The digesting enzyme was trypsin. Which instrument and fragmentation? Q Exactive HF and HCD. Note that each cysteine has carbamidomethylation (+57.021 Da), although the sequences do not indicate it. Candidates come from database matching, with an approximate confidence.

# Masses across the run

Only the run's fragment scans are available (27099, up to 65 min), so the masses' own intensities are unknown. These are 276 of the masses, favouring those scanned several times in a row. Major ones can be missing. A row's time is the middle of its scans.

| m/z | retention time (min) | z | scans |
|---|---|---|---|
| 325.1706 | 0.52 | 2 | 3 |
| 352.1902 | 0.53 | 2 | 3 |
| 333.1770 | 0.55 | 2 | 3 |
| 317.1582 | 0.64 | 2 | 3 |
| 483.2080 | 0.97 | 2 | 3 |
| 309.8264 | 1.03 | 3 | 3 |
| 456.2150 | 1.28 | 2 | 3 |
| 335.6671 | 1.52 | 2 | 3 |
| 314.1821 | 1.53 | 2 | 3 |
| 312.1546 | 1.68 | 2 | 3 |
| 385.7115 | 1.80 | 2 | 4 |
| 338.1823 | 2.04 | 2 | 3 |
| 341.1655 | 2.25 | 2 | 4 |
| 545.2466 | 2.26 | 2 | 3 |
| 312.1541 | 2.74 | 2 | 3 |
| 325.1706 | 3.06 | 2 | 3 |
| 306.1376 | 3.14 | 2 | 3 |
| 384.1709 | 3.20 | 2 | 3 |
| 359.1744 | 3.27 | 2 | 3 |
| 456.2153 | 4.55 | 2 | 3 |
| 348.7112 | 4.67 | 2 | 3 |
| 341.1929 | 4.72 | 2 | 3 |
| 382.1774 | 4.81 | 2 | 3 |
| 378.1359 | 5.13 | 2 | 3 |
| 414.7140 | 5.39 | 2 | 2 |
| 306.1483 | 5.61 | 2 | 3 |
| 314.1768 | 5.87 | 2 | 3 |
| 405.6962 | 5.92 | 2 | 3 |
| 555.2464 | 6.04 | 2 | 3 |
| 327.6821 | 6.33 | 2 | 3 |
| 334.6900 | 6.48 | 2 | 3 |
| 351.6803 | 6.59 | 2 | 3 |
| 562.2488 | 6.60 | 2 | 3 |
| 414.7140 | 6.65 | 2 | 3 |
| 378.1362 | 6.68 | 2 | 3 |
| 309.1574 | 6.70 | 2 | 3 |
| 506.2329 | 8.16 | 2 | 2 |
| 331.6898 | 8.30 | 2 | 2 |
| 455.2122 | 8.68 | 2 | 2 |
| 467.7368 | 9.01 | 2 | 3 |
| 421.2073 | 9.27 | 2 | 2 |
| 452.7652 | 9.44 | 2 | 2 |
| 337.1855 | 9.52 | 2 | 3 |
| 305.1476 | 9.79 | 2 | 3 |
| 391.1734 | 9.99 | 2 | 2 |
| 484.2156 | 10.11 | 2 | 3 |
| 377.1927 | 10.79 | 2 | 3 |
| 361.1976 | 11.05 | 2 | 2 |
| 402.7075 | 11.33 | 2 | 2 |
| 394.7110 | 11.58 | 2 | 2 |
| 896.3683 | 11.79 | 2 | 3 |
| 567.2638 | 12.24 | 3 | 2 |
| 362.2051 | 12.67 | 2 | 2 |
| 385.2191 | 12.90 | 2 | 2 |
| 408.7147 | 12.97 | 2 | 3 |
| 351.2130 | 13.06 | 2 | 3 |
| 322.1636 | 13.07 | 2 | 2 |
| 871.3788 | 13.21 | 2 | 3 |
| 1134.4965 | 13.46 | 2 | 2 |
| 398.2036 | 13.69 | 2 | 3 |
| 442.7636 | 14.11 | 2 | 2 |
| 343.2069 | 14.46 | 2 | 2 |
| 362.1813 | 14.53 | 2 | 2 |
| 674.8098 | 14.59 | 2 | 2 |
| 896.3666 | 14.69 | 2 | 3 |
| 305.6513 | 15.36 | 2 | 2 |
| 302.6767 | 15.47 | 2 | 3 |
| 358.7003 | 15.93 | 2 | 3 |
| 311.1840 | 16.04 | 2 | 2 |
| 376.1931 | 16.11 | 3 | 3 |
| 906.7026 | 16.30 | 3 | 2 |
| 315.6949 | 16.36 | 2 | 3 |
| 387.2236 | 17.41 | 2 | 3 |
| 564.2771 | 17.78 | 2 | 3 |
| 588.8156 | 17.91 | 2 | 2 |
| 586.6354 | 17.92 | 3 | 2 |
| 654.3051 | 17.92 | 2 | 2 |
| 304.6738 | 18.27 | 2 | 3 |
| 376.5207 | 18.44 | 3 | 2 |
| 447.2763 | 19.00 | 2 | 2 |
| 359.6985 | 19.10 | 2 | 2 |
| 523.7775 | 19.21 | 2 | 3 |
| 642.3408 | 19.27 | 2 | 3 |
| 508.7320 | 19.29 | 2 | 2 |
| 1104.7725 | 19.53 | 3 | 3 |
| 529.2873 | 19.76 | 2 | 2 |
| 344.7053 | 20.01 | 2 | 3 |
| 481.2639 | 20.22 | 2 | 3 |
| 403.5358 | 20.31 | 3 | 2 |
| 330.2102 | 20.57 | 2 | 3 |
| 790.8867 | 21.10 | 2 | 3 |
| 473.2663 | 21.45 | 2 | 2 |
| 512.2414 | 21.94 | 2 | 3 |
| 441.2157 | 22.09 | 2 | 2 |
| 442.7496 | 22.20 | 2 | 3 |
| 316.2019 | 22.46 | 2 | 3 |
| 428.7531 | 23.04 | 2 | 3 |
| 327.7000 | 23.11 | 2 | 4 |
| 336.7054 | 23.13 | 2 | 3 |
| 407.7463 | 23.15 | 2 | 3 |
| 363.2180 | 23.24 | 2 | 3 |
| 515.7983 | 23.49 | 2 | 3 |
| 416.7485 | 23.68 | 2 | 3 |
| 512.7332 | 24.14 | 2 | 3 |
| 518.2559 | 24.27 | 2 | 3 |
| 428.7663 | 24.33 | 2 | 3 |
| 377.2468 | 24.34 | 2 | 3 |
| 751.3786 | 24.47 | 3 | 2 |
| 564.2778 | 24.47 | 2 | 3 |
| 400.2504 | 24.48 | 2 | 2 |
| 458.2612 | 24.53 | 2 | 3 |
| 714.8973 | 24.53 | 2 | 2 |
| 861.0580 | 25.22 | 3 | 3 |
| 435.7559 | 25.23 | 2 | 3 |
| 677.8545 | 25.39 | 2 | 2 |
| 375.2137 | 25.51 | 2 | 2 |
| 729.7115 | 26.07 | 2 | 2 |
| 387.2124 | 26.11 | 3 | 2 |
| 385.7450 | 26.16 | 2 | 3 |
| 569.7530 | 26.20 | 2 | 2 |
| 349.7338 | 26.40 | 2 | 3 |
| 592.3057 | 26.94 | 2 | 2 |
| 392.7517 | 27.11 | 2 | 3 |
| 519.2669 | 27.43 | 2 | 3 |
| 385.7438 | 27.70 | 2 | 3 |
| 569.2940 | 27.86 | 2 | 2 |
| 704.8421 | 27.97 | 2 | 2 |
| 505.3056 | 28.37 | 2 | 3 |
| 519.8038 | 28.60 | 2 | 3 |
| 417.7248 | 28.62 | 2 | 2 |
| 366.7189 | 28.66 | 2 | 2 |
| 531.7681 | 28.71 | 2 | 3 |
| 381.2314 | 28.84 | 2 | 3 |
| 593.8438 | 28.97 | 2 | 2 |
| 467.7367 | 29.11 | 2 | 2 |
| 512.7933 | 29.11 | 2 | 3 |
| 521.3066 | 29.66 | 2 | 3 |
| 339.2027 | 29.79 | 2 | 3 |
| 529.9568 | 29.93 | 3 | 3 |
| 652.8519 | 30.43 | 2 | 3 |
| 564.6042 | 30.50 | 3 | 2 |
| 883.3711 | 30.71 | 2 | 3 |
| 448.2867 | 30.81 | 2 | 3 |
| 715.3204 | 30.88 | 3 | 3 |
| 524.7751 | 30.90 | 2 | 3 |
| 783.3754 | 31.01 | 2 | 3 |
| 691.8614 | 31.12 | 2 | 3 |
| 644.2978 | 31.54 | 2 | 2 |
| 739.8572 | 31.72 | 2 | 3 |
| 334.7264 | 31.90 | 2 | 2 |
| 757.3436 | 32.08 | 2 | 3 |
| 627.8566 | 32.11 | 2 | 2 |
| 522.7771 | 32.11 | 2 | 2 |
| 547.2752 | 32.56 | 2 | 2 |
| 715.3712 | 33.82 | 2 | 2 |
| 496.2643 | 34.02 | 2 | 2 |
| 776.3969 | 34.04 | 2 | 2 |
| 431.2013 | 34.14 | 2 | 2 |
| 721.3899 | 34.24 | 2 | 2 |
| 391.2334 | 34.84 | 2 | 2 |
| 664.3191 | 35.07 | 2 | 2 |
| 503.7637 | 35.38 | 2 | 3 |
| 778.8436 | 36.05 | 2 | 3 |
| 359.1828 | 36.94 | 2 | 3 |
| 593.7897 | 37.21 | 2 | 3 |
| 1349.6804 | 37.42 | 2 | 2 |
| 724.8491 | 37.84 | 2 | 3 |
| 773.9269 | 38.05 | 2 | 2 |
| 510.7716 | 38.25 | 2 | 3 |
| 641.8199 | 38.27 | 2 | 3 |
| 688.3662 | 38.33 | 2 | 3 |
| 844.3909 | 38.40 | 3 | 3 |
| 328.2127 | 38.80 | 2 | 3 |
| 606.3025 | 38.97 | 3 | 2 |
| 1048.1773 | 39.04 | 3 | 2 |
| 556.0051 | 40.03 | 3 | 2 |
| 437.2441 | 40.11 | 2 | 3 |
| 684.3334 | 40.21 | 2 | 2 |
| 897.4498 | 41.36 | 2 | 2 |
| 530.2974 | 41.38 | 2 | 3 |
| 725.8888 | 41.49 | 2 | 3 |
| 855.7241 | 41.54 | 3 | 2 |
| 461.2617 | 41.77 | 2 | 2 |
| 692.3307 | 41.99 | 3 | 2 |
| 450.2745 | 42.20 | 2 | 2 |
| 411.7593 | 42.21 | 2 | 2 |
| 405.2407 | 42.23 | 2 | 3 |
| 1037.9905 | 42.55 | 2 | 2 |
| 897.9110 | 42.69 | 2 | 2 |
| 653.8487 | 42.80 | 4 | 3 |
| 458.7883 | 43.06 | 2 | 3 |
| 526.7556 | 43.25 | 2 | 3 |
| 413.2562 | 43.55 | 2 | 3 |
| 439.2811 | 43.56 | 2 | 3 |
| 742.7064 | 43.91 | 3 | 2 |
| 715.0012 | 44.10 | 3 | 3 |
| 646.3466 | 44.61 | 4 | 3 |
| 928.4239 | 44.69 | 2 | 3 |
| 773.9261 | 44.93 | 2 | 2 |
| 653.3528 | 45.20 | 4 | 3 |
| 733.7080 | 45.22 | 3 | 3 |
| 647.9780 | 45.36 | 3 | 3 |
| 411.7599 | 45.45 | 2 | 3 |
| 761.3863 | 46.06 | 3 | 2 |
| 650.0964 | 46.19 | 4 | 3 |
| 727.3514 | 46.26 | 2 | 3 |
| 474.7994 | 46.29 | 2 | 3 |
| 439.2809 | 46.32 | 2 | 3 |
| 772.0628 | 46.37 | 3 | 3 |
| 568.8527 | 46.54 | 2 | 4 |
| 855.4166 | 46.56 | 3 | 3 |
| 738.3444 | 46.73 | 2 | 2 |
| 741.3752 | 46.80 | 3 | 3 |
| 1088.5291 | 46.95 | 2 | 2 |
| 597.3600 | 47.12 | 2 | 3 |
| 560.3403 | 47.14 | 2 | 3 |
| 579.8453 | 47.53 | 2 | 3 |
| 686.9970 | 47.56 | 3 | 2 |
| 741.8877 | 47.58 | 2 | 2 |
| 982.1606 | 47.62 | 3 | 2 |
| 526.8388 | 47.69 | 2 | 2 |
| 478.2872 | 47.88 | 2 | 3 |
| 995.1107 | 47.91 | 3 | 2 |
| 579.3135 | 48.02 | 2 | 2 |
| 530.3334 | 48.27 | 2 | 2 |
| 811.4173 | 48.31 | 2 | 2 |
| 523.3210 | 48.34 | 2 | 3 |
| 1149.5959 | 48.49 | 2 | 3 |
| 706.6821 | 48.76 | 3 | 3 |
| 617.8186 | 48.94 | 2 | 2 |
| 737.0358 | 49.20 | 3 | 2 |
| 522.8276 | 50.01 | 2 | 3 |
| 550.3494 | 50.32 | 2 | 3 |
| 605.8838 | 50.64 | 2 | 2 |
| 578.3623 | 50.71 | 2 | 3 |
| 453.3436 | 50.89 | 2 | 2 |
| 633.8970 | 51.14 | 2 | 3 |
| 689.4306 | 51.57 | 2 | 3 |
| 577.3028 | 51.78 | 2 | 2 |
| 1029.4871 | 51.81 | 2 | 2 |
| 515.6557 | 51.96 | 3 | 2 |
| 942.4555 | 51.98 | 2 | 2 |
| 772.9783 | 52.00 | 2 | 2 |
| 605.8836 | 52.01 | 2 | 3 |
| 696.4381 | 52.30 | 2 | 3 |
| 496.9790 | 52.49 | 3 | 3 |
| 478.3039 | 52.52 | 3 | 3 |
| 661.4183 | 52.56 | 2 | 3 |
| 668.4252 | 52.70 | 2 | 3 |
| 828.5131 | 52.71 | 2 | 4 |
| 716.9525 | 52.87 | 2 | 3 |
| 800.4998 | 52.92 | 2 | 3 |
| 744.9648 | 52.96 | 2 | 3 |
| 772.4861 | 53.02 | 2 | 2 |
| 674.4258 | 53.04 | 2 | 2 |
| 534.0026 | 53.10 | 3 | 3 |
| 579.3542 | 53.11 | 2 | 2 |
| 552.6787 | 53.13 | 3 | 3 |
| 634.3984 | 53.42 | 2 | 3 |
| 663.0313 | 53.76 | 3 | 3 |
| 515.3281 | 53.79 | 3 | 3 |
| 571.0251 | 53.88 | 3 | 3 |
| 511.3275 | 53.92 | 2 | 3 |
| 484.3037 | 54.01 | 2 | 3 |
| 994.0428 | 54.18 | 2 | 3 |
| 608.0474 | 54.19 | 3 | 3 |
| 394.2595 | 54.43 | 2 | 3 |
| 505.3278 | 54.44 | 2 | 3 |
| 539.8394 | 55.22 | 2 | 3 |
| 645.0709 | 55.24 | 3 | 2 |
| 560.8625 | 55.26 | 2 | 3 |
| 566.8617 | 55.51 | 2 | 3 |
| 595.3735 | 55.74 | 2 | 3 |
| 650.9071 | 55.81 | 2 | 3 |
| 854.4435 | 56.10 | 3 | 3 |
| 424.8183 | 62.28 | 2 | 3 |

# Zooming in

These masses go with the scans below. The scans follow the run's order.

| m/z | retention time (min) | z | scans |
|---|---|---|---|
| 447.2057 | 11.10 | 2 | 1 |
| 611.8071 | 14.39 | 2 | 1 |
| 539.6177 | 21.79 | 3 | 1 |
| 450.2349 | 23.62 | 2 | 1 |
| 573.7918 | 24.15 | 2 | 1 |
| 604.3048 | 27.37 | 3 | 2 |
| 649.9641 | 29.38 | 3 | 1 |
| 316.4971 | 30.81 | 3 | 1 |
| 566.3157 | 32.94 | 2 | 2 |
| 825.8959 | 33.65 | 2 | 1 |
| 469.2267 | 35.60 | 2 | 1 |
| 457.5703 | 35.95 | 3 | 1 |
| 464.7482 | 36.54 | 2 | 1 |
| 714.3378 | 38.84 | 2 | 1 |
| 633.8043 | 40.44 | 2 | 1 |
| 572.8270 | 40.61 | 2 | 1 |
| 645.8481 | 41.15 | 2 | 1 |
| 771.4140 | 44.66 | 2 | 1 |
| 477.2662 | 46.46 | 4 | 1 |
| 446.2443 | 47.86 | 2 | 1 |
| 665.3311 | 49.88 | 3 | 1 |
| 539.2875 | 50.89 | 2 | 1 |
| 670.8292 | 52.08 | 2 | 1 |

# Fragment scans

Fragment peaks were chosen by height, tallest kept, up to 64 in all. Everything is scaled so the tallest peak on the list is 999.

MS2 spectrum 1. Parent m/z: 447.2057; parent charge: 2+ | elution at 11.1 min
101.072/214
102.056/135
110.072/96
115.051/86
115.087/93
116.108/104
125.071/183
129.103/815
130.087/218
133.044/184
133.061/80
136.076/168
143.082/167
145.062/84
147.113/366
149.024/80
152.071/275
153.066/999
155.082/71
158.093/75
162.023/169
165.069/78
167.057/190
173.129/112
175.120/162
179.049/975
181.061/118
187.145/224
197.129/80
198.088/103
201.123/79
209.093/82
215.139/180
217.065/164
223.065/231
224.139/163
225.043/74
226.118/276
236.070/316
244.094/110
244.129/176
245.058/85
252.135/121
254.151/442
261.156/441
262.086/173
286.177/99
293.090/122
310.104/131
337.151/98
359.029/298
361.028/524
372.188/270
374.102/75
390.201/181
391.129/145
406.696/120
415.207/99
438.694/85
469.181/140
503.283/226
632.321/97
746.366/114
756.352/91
Best hit: M(+15.99)NELENK [0.99]
Fragment matches:
mz,ion
102.056,Imm-E
129.103,y1-H2O+
130.087,y1-NH3+
147.113,y1+
198.088,b2-CH4SO+
244.129,y2-NH3+
245.058,b2-NH3+
261.156,y2+
262.086,b2+
372.188,y3-H2O+
374.102,b3-NH3+
390.201,y3+
391.129,b3+
415.207,precursor-CH4SO++
438.694,precursor-NH3++
503.283,y4+
632.321,y5+
746.366,y6+

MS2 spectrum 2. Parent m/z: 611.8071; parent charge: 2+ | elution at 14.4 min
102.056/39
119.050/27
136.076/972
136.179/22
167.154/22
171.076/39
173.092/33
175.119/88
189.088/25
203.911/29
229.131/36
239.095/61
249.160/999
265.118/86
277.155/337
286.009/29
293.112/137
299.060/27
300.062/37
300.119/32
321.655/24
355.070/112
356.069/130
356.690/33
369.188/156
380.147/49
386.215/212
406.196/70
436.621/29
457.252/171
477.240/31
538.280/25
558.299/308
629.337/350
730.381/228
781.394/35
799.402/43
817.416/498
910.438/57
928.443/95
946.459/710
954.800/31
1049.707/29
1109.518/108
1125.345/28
Best hit: LYESTATAPNR [0.99]
Fragment matches:
mz,ion
102.056,Imm-E
136.076,Imm-Y
171.076,int. ST-H2O
173.092,int. TA
175.119,y1+
189.088,int. ST
249.160,a2+
265.118,int. YE-CO
277.155,b2+
293.112,int. YE
356.690,y7-H2O++
369.188,y3-NH3+
380.147,int. YES
386.215,y3+
406.196,b3+
457.252,y4+
558.299,y5+
629.337,y6+
730.381,y7+
799.402,y8-H2O+
817.416,y8+
928.443,y9-H2O+
946.459,y9+
1109.518,y10+

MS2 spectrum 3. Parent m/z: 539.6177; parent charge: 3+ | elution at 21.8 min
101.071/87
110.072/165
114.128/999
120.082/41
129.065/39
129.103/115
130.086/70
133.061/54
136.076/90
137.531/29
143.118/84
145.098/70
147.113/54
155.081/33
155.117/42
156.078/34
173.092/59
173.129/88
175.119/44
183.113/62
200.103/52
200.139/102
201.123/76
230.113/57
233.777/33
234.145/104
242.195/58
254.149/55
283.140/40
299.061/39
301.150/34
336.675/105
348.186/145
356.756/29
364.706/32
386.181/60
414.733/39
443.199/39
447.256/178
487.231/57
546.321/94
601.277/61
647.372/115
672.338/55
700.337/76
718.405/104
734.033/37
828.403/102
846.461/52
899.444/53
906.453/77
Best hit: TFHTGGVAGAATVVNSK [0.99]
Fragment matches:
mz,ion
110.072,Imm-H
120.082,Imm-F
129.103,y1-H2O+
130.086,y1-NH3+
147.113,y1+
200.103,int. AGA
234.145,y2+
283.140,int. VNS-H2O
301.150,int. VNS
348.186,y3+
386.181,b3+
414.733,y9-H2O++
447.256,y4+
487.231,b4+
546.321,y5+
601.277,b6+
647.372,y6+
700.337,b7+
718.405,y7+
828.403,b9+
846.461,y9+
899.444,b10+

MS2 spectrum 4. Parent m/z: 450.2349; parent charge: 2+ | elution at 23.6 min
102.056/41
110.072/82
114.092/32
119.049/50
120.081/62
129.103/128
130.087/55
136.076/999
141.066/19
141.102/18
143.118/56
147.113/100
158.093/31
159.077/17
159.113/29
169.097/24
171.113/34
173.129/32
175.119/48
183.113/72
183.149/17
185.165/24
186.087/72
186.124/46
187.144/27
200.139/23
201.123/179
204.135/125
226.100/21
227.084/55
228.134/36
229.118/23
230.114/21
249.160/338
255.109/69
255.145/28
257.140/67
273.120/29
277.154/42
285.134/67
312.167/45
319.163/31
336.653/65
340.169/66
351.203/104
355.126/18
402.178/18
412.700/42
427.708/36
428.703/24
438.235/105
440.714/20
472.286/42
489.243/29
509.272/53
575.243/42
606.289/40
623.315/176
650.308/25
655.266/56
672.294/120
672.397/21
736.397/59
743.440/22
Best hit: YLNASFGK [0.99]
Fragment matches:
mz,ion
120.081,Imm-F
129.103,y1-H2O+
130.087,y1-NH3+
136.076,Imm-Y
141.066,int. AS-H2O
147.113,y1+
158.093,int. NA-CO
159.077,int. AS
186.087,int. NA
186.124,y2-H2O+
200.139,int. LN-CO
204.135,y2+
228.134,int. LN
249.160,a2+
255.109,int. NAS-H2O
273.120,int. NAS
277.154,b2+
351.203,y3+
438.235,y4+
509.272,y5+
606.289,y6-NH3+
623.315,y6+
736.397,y7+

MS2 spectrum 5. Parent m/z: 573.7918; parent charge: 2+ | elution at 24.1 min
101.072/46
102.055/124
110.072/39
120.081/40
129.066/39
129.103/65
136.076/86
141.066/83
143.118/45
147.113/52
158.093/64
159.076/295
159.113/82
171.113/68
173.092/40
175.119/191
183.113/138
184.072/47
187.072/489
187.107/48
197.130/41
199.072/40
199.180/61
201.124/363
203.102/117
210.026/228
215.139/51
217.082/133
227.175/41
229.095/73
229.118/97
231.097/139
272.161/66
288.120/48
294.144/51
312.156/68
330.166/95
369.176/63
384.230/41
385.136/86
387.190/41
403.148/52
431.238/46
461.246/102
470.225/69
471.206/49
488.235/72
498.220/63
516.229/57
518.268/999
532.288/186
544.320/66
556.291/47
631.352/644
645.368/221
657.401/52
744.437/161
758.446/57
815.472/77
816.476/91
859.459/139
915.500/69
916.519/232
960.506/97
Best hit: GETDLLGGSAAR [0.99]
Fragment matches:
mz,ion
102.055,Imm-E
143.118,int. LG-CO
158.093,y1-NH3+
159.076,a2+
171.113,int. LG
175.119,y1+
187.072,b2+
199.072,int. TD-H2O
199.180,int. LL-CO
203.102,int. ET-CO
217.082,int. TD
227.175,int. LL
231.097,int. ET
288.120,b3+
385.136,b4-H2O+
403.148,b4+
461.246,y5+
488.235,a5+
498.220,b5-H2O+
516.229,b5+
518.268,y6+
631.352,y7+
744.437,y8+
859.459,y9+
960.506,y10+
Likely interfering peptide: EVTGIITQGAR, 2+, precursor 572.82. Ions: b2+ 229.118, b3+ 330.166, b4+ 387.190, y4+ 431.238, y5+ 532.288, y6+ 645.368, y8+ 815.472, y9+ 916.519

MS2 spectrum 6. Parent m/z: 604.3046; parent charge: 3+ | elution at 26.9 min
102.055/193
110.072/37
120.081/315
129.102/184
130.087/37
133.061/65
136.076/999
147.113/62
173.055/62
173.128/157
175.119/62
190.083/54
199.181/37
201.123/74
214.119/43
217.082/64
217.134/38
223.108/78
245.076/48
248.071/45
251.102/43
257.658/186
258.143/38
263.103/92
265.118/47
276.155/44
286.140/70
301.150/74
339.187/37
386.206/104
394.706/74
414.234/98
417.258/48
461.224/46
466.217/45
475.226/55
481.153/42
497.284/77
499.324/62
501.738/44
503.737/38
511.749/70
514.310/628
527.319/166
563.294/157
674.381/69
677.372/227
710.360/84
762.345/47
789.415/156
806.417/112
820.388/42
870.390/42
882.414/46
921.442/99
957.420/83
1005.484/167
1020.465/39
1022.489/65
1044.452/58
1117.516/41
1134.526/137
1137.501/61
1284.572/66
Best hit: KGDIIFDTDEYPNRK [0.99]
Fragment matches:
mz,ion
102.055,Imm-E
120.081,Imm-F
129.102,y1-H2O+
130.087,y1-NH3+
136.076,Imm-Y
147.113,y1+
173.055,int. GD
217.082,int. DT
245.076,int. DE
257.658,y4++
263.103,int. FD
286.140,int. GDI
301.150,b3+
339.187,y5++
386.206,b7-H2O++
394.706,y6-H2O++
414.234,b4+
417.258,y3+
461.224,y7++
497.284,y4-NH3+
499.324,a5+
511.749,y8++
514.310,y4+
527.319,b5+
674.381,b6+
677.372,y5+
789.415,b7+
806.417,y6+
921.442,y7+
1005.484,b9+
1022.489,y8+
1117.516,b10-NH3+
1134.526,b10+
1137.501,y9+
1284.572,y10+

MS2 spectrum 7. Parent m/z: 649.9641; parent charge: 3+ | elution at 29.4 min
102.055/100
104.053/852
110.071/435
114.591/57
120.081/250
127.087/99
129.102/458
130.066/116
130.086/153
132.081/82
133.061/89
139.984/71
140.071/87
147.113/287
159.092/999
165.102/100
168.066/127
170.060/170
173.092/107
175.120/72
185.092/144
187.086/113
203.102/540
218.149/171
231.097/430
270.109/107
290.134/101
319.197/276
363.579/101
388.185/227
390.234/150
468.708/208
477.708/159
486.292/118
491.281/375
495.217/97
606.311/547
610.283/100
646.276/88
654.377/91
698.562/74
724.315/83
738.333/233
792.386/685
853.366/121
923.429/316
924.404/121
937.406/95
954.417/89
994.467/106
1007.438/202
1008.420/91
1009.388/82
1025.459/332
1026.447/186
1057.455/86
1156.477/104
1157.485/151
Best hit: TEELHQDTAMWDTATAK [0.99]
Fragment matches:
mz,ion
102.055,Imm-E
104.053,Imm-M
110.071,Imm-H
129.102,y1-H2O+
130.086,y1-NH3+
147.113,y1+
159.092,Imm-W
173.092,int. TA
203.102,a2+
218.149,y2+
231.097,b2+
319.197,y3+
388.185,y7-NH3++
390.234,y4+
468.708,b8-H2O++
477.708,b8++
491.281,y5+
606.311,y6+
610.283,b5+
738.333,b6+
792.386,y7+
853.366,b7+
923.429,y8+
954.417,b8+
994.467,y9+
1007.438,b9-H2O+
1008.420,b9-NH3+
1025.459,b9+
1156.477,b10+

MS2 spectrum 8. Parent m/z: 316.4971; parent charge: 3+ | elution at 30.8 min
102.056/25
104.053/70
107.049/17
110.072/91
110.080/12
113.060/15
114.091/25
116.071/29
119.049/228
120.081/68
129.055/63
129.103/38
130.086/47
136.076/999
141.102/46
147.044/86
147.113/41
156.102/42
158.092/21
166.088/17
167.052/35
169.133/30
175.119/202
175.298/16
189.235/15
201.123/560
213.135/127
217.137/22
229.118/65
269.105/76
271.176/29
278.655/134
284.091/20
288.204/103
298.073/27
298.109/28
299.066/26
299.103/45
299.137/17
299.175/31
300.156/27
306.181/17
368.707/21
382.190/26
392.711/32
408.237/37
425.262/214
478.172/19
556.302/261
Best hit: YDIMHLR [0.99]
Fragment matches:
mz,ion
104.053,Imm-M
110.072,Imm-H
136.076,Imm-Y
158.092,y1-NH3+
175.119,y1+
201.123,int. DI-CO
213.135,y3++
229.118,int. DI
269.105,int. MH
271.176,y2-NH3+
278.655,y4++
288.204,y2+
382.190,int. IMH
392.711,y6++
408.237,y3-NH3+
425.262,y3+
556.302,y4+

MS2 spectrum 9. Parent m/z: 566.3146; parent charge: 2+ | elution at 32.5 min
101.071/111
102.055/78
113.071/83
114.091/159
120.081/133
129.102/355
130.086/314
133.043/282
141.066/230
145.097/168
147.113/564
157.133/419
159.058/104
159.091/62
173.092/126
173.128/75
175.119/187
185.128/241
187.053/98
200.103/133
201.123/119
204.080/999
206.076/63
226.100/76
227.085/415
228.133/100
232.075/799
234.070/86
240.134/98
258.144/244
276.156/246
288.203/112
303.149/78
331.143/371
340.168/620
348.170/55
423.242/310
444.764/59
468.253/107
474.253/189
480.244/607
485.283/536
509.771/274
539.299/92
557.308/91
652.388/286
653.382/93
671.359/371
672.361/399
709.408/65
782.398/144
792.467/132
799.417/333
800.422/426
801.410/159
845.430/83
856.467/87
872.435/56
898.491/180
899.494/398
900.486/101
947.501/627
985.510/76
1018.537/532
Best hit: LAEETKALEK [0.95]
Fragment matches:
mz,ion
102.055,Imm-E
129.102,y1-H2O+
130.086,y1-NH3+
147.113,y1+
157.133,a2+
185.128,b2+
258.144,y2-H2O+
276.156,y2+
474.253,y8++
509.771,y9++
557.308,precursor-H2O++
672.361,b6+
856.467,b8+
947.501,y8+
985.510,b9+
1018.537,y9+

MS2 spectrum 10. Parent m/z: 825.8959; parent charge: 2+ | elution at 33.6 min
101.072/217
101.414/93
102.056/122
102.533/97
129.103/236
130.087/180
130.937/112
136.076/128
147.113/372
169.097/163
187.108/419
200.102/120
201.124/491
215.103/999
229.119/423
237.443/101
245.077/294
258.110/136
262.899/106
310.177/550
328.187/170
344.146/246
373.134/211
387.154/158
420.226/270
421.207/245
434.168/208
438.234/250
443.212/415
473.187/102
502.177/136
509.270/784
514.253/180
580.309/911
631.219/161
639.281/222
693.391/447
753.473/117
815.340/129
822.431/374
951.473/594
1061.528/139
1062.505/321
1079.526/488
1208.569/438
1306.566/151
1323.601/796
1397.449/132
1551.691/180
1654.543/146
Best hit: VDIDEQEELAAQYK [0.99]
Fragment matches:
mz,ion
101.072,Imm-Q
102.056,Imm-E
129.103,y1-H2O+
130.087,y1-NH3+
136.076,Imm-Y
147.113,y1+
187.108,a2+
200.102,int. AQ
201.124,int. DI-CO
215.103,b2+
229.119,int. DI
245.077,int. DE
258.110,int. EQ
310.177,y2+
328.187,b3+
344.146,int. DID
373.134,int. DEQ
420.226,y3-H2O+
421.207,y3-NH3+
438.234,y3+
443.212,b4+
473.187,int. DIDE
502.177,int. DEQE
509.270,y4+
580.309,y5+
693.391,y6+
822.431,y7+
951.473,y8+
1061.528,y9-H2O+
1062.505,y9-NH3+
1079.526,y9+
1208.569,y10+
1306.566,y11-NH3+
1323.601,y11+
1551.691,y13+

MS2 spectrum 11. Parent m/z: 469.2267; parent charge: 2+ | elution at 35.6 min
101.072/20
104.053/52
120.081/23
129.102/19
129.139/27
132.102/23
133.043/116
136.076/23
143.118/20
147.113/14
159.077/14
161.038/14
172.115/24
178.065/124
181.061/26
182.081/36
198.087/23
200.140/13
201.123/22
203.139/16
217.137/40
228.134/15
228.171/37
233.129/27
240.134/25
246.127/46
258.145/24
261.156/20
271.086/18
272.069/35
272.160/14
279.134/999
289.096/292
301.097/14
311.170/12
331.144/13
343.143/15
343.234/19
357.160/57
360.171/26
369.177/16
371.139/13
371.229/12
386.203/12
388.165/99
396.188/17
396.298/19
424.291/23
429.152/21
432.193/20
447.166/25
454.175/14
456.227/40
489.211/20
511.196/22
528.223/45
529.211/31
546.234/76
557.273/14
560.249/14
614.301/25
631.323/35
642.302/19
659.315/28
Best hit: CQVTGIPY [0.99]
Fragment matches:
mz,ion
101.072,Imm-Q
133.043,a1+
136.076,Imm-Y
159.077,int. TG
182.081,y1+
200.140,int. QV-CO
201.123,int. VT
228.134,int. QV
240.134,int. VTG-H2O
258.145,int. VTG
271.086,b2-H2O+
272.069,b2-NH3+
272.160,int. TGI
279.134,y2+
289.096,b2+
360.171,a3+
371.139,b3-NH3+
371.229,int. VTGI
386.203,int. QVTG
388.165,b3+
489.211,b4+
528.223,b5-H2O+
529.211,b5-NH3+
546.234,b5+
631.323,a6+
659.315,b6+

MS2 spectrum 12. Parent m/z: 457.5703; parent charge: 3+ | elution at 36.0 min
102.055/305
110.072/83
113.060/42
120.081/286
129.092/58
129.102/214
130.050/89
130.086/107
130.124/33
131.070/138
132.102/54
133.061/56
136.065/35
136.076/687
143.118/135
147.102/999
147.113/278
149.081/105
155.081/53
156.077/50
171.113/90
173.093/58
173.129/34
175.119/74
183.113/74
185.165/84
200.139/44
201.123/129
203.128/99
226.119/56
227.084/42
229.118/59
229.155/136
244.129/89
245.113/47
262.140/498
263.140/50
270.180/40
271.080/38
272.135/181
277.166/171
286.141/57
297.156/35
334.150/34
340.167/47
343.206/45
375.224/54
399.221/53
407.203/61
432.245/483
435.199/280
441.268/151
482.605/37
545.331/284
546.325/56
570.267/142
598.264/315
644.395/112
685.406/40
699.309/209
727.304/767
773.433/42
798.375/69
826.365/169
Best hit: RDYYEVLGIDK [0.99]
Fragment matches:
mz,ion
102.055,Imm-E
129.102,y1-H2O+
130.086,y1-NH3+
136.076,Imm-Y
143.118,int. LG-CO
147.113,y1+
171.113,int. LG
201.123,int. EV-CO
229.118,int. EV
244.129,y2-H2O+
245.113,y2-NH3+
262.140,y2+
270.180,int. VLG
272.135,b2+
286.141,int. GID
375.224,y3+
399.221,int. EVLG
407.203,a3+
432.245,y4+
435.199,b3+
545.331,y5+
570.267,a4+
598.264,b4+
644.395,y6+
699.309,a5+
727.304,b5+
773.433,y7+
798.375,a6+
826.365,b6+

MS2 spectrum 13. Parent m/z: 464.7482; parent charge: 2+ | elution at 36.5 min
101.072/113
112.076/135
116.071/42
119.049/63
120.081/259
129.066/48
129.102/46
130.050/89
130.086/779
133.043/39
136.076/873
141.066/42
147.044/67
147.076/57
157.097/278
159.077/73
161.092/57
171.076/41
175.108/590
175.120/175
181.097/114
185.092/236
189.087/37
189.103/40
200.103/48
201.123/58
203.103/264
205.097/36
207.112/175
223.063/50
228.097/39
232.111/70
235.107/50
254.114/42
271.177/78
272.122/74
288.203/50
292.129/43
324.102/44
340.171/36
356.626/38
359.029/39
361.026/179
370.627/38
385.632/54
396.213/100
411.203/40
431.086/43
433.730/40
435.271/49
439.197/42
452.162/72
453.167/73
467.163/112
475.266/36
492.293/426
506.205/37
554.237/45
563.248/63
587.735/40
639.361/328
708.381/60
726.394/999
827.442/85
Best hit: TTSFGFIR [0.99]
Fragment matches:
mz,ion
120.081,Imm-F
161.092,int. TS-CO
171.076,int. TS-H2O
175.108,a2+
175.120,y1+
185.092,b2-H2O+
189.087,int. TS
203.103,b2+
205.097,int. FG
207.112,int. SF-CO
235.107,int. SF
271.177,y2-NH3+
272.122,b3-H2O+
288.203,y2+
292.129,int. SFG
435.271,y3+
439.197,int. SFGF
475.266,y4-NH3+
492.293,y4+
639.361,y5+
708.381,y6-H2O+
726.394,y6+
827.442,y7+

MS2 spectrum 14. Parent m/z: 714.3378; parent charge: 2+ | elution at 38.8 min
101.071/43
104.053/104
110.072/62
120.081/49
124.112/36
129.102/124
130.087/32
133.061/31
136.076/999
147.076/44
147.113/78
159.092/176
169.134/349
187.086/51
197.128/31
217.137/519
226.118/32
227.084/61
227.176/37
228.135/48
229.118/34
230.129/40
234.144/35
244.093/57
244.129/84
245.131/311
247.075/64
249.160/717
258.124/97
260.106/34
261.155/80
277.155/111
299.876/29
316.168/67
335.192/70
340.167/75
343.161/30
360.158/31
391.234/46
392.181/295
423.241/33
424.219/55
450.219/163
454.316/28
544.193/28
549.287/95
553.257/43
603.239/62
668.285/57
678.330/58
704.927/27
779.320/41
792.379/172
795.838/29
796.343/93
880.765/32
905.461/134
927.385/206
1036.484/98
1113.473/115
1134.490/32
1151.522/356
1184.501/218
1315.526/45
Best hit: YIDMLNEVDTSK [0.99]
Fragment matches:
mz,ion
104.053,Imm-M
129.102,y1-H2O+
130.087,y1-NH3+
136.076,Imm-Y
147.113,y1+
217.137,int. ML-CO
228.135,int. LN
229.118,int. ID
234.144,y2+
244.093,int. NE
245.131,int. ML
247.075,int. DM
249.160,a2+
277.155,b2+
335.192,y3+
343.161,int. NEV
360.158,int. IDM
392.181,b3+
450.219,y4+
549.287,y5+
678.330,y6+
792.379,y7+
905.461,y8+
1134.490,y10-NH3+
1151.522,y10+

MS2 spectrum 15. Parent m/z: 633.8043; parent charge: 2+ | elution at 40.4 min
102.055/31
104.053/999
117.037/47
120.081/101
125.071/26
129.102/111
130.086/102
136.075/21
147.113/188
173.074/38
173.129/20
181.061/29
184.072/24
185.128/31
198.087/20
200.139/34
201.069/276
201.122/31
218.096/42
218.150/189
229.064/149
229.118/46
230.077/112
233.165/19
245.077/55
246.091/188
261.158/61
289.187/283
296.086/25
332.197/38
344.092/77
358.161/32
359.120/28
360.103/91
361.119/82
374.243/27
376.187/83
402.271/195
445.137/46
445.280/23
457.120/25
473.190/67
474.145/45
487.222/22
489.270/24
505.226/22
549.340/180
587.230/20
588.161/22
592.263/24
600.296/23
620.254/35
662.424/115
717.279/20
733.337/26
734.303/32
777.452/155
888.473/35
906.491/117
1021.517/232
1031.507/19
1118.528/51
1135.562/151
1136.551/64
Best hit: MNDEDLFLAAK [0.99]
Fragment matches:
mz,ion
102.055,Imm-E
104.053,Imm-M
120.081,Imm-F
129.102,y1-H2O+
130.086,y1-NH3+
147.113,y1+
185.128,int. LA
200.139,y2-H2O+
201.122,y2-NH3+
218.096,a2+
218.150,y2+
229.064,b2-NH3+
229.118,int. DL
230.077,int. ND
233.165,int. LF-CO
245.077,int. DE
246.091,b2+
261.158,int. LF
289.187,y3+
332.197,int. FLA
344.092,b3-NH3+
358.161,int. EDL
359.120,int. NDE
360.103,int. DED
361.119,b3+
374.243,int. LFL
376.187,int. DLF
402.271,y4+
445.280,int. LFLA
473.190,int. DEDL
474.145,int. NDED
489.270,int. DLFL
505.226,int. EDLF
549.340,y5+
588.161,b5-NH3+
662.424,y6+
777.452,y7+
906.491,y8+
1021.517,y9+
1118.528,y10-NH3+
1135.562,y10+

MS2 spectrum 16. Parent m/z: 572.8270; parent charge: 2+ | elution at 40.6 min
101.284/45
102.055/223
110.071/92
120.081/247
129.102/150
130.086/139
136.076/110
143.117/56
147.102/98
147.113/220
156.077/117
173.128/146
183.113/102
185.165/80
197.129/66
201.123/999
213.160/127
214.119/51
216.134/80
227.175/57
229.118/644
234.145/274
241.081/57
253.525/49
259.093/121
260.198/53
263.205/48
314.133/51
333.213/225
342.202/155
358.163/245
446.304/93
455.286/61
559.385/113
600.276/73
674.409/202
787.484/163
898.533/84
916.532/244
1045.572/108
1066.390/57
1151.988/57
Best hit: VEELDILVSK [0.99]
Fragment matches:
mz,ion
102.055,Imm-E
129.102,y1-H2O+
130.086,y1-NH3+
147.113,y1+
185.165,int. LV-CO
201.123,a2+
213.160,int. LV
216.134,y2-H2O+
227.175,int. IL
229.118,b2+
234.145,y2+
241.081,int. EE-H2O
259.093,int. EE
333.213,y3+
342.202,int. LDI
358.163,b3+
446.304,y4+
455.286,int. LDIL
559.385,y5+
674.409,y6+
787.484,y7+
898.533,y8-H2O+
916.532,y8+
1045.572,y9+

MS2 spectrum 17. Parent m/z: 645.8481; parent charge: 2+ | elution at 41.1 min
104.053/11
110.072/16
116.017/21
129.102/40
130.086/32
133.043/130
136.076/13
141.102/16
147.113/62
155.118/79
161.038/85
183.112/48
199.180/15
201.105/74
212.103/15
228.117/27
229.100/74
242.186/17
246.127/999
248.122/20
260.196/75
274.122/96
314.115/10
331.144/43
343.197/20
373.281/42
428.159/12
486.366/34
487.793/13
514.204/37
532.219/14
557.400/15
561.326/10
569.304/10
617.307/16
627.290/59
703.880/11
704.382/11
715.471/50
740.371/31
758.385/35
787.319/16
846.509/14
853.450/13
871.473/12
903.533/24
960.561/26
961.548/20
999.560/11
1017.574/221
Best hit: CIGGGMGTALILK [0.99]
Fragment matches:
mz,ion
104.053,Imm-M
129.102,y1-H2O+
130.086,y1-NH3+
133.043,a1+
147.113,y1+
242.186,y2-H2O+
246.127,a2+
260.196,y2+
274.122,b2+
331.144,b3+
343.197,int. GTAL
373.281,y3+
486.366,y4+
557.400,y5+
715.471,y7+
787.319,b9-H2O+
846.509,y8+
903.533,y9+
960.561,y10+
999.560,y11-H2O+
1017.574,y11+

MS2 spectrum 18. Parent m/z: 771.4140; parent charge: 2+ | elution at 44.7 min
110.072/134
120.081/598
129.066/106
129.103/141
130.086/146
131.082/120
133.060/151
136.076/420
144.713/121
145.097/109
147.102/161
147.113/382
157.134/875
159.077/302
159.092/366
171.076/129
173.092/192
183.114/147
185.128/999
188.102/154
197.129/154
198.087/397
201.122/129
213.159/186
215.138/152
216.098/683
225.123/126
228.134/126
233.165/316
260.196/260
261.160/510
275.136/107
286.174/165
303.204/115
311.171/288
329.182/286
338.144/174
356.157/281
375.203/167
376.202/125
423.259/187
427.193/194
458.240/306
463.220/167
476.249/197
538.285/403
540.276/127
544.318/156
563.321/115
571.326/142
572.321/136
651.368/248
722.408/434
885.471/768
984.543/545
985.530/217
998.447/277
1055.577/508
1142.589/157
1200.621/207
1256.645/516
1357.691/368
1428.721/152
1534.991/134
Best hit: LATGGSAVYAIDYLK [0.99]
Fragment matches:
mz,ion
129.103,y1-H2O+
130.086,y1-NH3+
131.082,int. TG-CO
136.076,Imm-Y
145.097,int. AT-CO
147.113,y1+
157.134,a2+
159.077,int. TG
173.092,int. AT
185.128,b2+
198.087,int. TGG-H2O
216.098,int. TGG
260.196,y2+
286.174,b3+
423.259,y3+
463.220,int. YAID
538.285,y4+
540.276,b7-H2O+
651.368,y5+
722.408,y6+
885.471,y7+
984.543,y8+
1055.577,y9+
1142.589,y10+
1256.645,y12+
1357.691,y13+
1428.721,y14+

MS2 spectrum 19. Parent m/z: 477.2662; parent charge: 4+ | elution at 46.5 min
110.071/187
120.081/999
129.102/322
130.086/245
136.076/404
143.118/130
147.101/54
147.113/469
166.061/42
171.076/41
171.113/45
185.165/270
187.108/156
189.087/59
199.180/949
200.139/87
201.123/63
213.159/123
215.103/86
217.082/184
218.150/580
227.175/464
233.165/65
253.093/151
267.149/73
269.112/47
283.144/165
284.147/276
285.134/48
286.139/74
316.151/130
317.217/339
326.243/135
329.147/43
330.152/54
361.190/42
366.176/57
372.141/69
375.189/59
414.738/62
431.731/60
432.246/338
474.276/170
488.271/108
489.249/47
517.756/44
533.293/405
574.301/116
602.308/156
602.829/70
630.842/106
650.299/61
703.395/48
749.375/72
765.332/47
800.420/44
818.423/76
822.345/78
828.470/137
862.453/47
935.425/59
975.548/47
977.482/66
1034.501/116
Best hit: LIVIHDHFLDGLTDVAK [0.99]
Fragment matches:
mz,ion
110.071,Imm-H
120.081,Imm-F
129.102,y1-H2O+
130.086,y1-NH3+
143.118,int. GL-CO
147.113,y1+
171.113,int. GL
185.165,int. IV-CO
187.108,int. DV-CO
189.087,int. TD-CO
199.180,a2+
200.139,y2-H2O+
201.123,y2-NH3+
213.159,int. IV
215.103,int. DV
217.082,int. TD
218.150,y2+
227.175,b2+
253.093,int. HD
267.149,y5++
285.134,int. HF
286.139,int. LDG
316.151,int. TDV
317.217,y3+
326.243,b3+
366.176,int. IHD
414.738,b7++
432.246,y4+
488.271,b8++
533.293,y5+
630.842,b11++
703.395,y7+
800.420,y8-H2O+
818.423,y8+
828.470,b7+
975.548,b8+

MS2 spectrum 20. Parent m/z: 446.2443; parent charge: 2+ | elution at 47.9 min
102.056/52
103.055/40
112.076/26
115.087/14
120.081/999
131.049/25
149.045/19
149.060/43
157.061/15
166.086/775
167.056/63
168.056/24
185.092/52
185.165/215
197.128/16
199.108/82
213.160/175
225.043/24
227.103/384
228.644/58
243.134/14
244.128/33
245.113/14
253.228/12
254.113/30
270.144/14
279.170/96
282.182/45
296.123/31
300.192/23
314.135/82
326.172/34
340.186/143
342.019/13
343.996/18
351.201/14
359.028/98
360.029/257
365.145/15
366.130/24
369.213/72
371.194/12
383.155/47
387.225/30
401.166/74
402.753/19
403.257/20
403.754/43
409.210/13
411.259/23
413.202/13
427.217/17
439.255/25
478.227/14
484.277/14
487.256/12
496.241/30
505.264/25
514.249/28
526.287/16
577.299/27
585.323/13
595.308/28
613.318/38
Best hit: VLSSPELF [0.90]
Fragment matches:
mz,ion
102.056,Imm-E
120.081,Imm-F
166.086,y1+
185.092,int. SP
185.165,a2+
199.108,int. PE-CO
213.160,b2+
227.103,int. PE
243.134,int. EL
279.170,y2+
282.182,b3-H2O+
296.123,int. SPE-H2O
300.192,b3+
314.135,int. SPE
340.186,int. PEL
369.213,b4-H2O+
387.225,b4+
401.166,int. SSPE
427.217,int. SPEL
484.277,b5+
487.256,y4-H2O+
505.264,y4+
585.323,a6+
595.308,b6-H2O+
613.318,b6+

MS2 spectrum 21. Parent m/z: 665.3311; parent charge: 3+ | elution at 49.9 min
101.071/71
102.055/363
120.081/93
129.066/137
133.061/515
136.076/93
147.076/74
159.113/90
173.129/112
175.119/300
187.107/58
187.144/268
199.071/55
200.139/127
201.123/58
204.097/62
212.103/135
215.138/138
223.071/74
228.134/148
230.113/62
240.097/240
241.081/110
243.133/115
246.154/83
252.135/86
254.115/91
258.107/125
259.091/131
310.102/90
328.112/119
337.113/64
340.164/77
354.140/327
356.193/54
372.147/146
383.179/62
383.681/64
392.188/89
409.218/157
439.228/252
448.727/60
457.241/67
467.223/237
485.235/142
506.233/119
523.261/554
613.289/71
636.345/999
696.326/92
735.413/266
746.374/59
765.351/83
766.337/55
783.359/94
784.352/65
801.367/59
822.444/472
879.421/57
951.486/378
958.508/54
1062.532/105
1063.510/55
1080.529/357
Best hit: EQNIQTSIEESVLNYAR [0.99]
Fragment matches:
mz,ion
101.071,Imm-Q
102.055,a1+
136.076,Imm-Y
159.113,int. SV-CO
173.129,int. SI-CO
175.119,y1+
187.107,int. SV
200.139,int. NI-CO
201.123,int. SI
215.138,int. IE-CO
228.134,int. NI
230.113,a2+
240.097,b2-H2O+
241.081,b2-NH3+
243.133,int. IE
246.154,y2+
258.107,b2+
259.091,int. EE
354.140,b3-H2O+
356.193,int. QNI
372.147,b3+
392.188,y3-NH3+
409.218,y3+
457.241,a4+
467.223,b4-H2O+
485.235,b4+
506.233,y4-NH3+
523.261,y4+
613.289,b5+
636.345,y5+
696.326,b6-H2O+
735.413,y6+
746.374,y13-H2O++
783.359,b7-H2O+
784.352,b7-NH3+
801.367,b7+
822.444,y7+
951.486,y8+
1063.510,y9-NH3+
1080.529,y9+

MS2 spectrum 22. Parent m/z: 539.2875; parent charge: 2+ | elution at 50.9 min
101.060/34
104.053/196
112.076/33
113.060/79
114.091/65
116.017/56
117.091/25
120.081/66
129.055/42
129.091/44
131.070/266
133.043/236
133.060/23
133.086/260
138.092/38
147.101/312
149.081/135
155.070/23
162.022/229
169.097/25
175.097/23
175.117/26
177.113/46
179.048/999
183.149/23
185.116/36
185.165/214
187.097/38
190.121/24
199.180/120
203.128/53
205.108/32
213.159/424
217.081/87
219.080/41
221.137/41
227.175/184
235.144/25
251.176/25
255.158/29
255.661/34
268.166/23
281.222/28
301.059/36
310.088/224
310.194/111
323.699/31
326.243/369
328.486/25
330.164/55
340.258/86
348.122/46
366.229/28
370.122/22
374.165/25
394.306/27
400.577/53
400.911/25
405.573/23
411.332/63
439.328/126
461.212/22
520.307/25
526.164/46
Best hit: VLLLITDMC [0.99]
Fragment matches:
mz,ion
104.053,Imm-M
133.043,Imm-C(cam)
179.048,y1+
185.165,a2+
199.180,int. LL-CO
213.159,b2+
217.081,int. TD
227.175,int. LL
310.088,y2+
326.243,b3+
330.164,int. ITD
340.258,int. LLL
348.122,int. TDM
411.332,a4+
439.328,b4+
526.164,y4+

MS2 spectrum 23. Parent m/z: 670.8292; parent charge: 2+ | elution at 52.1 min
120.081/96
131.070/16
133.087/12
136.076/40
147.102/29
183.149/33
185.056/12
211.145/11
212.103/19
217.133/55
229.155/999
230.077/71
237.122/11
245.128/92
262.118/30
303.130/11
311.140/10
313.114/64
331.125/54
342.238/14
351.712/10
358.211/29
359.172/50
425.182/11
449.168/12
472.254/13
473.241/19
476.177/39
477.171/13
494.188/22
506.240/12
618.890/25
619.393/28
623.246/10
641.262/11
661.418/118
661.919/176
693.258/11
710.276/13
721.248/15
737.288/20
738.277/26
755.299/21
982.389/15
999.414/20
Best hit: DNTYFNPFIPL [0.99]
Fragment matches:
mz,ion
120.081,Imm-F
136.076,Imm-Y
211.145,y2-H2O+
212.103,int. NP
217.133,int. PF-CO
229.155,y2+
230.077,b2+
245.128,int. PF
262.118,int. FN
303.130,a3+
311.140,int. YF
313.114,b3-H2O+
331.125,b3+
342.238,y3+
358.211,int. PFI
359.172,int. FNP
425.182,int. YFN
472.254,int. NPFI
476.177,b4-H2O+
494.188,b4+
506.240,int. FNPF
623.246,b5-H2O+
641.262,b5+
737.288,b6-H2O+
738.277,b6-NH3+
755.299,b6+
982.389,b8-NH3+
999.414,b8+

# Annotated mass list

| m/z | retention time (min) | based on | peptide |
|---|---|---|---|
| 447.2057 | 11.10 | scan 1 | M(+15.99)NELENK |
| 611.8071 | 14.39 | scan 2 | LYESTATAPNR |
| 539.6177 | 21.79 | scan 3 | TFHTGGVAGAATVVNSK |
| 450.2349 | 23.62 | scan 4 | YLNASFGK |
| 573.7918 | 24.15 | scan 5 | GETDLLGGSAAR |
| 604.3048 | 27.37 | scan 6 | KGDIIFDTDEYPNRK |
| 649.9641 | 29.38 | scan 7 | TEELHQDTAMWDTATAK |
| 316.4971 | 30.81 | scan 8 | YDIMHLR |
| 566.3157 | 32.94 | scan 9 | LAEETKALEK |
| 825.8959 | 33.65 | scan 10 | VDIDEQEELAAQYK |
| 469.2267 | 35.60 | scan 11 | CQVTGIPY |
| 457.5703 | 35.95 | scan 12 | RDYYEVLGIDK |
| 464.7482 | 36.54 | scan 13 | TTSFGFIR |
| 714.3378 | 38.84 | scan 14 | YIDMLNEVDTSK |
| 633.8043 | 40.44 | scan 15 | MNDEDLFLAAK |
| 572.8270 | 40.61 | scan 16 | VEELDILVSK |
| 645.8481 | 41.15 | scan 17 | CIGGGMGTALILK |
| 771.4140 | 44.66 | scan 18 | LATGGSAVYAIDYLK |
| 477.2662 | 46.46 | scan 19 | LIVIHDHFLDGLTDVAK |
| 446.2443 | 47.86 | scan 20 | VLSSPELF |
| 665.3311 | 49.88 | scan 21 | EQNIQTSIEESVLNYAR |
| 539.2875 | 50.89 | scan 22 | VLLLITDMC |
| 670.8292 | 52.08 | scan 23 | DNTYFNPFIPL |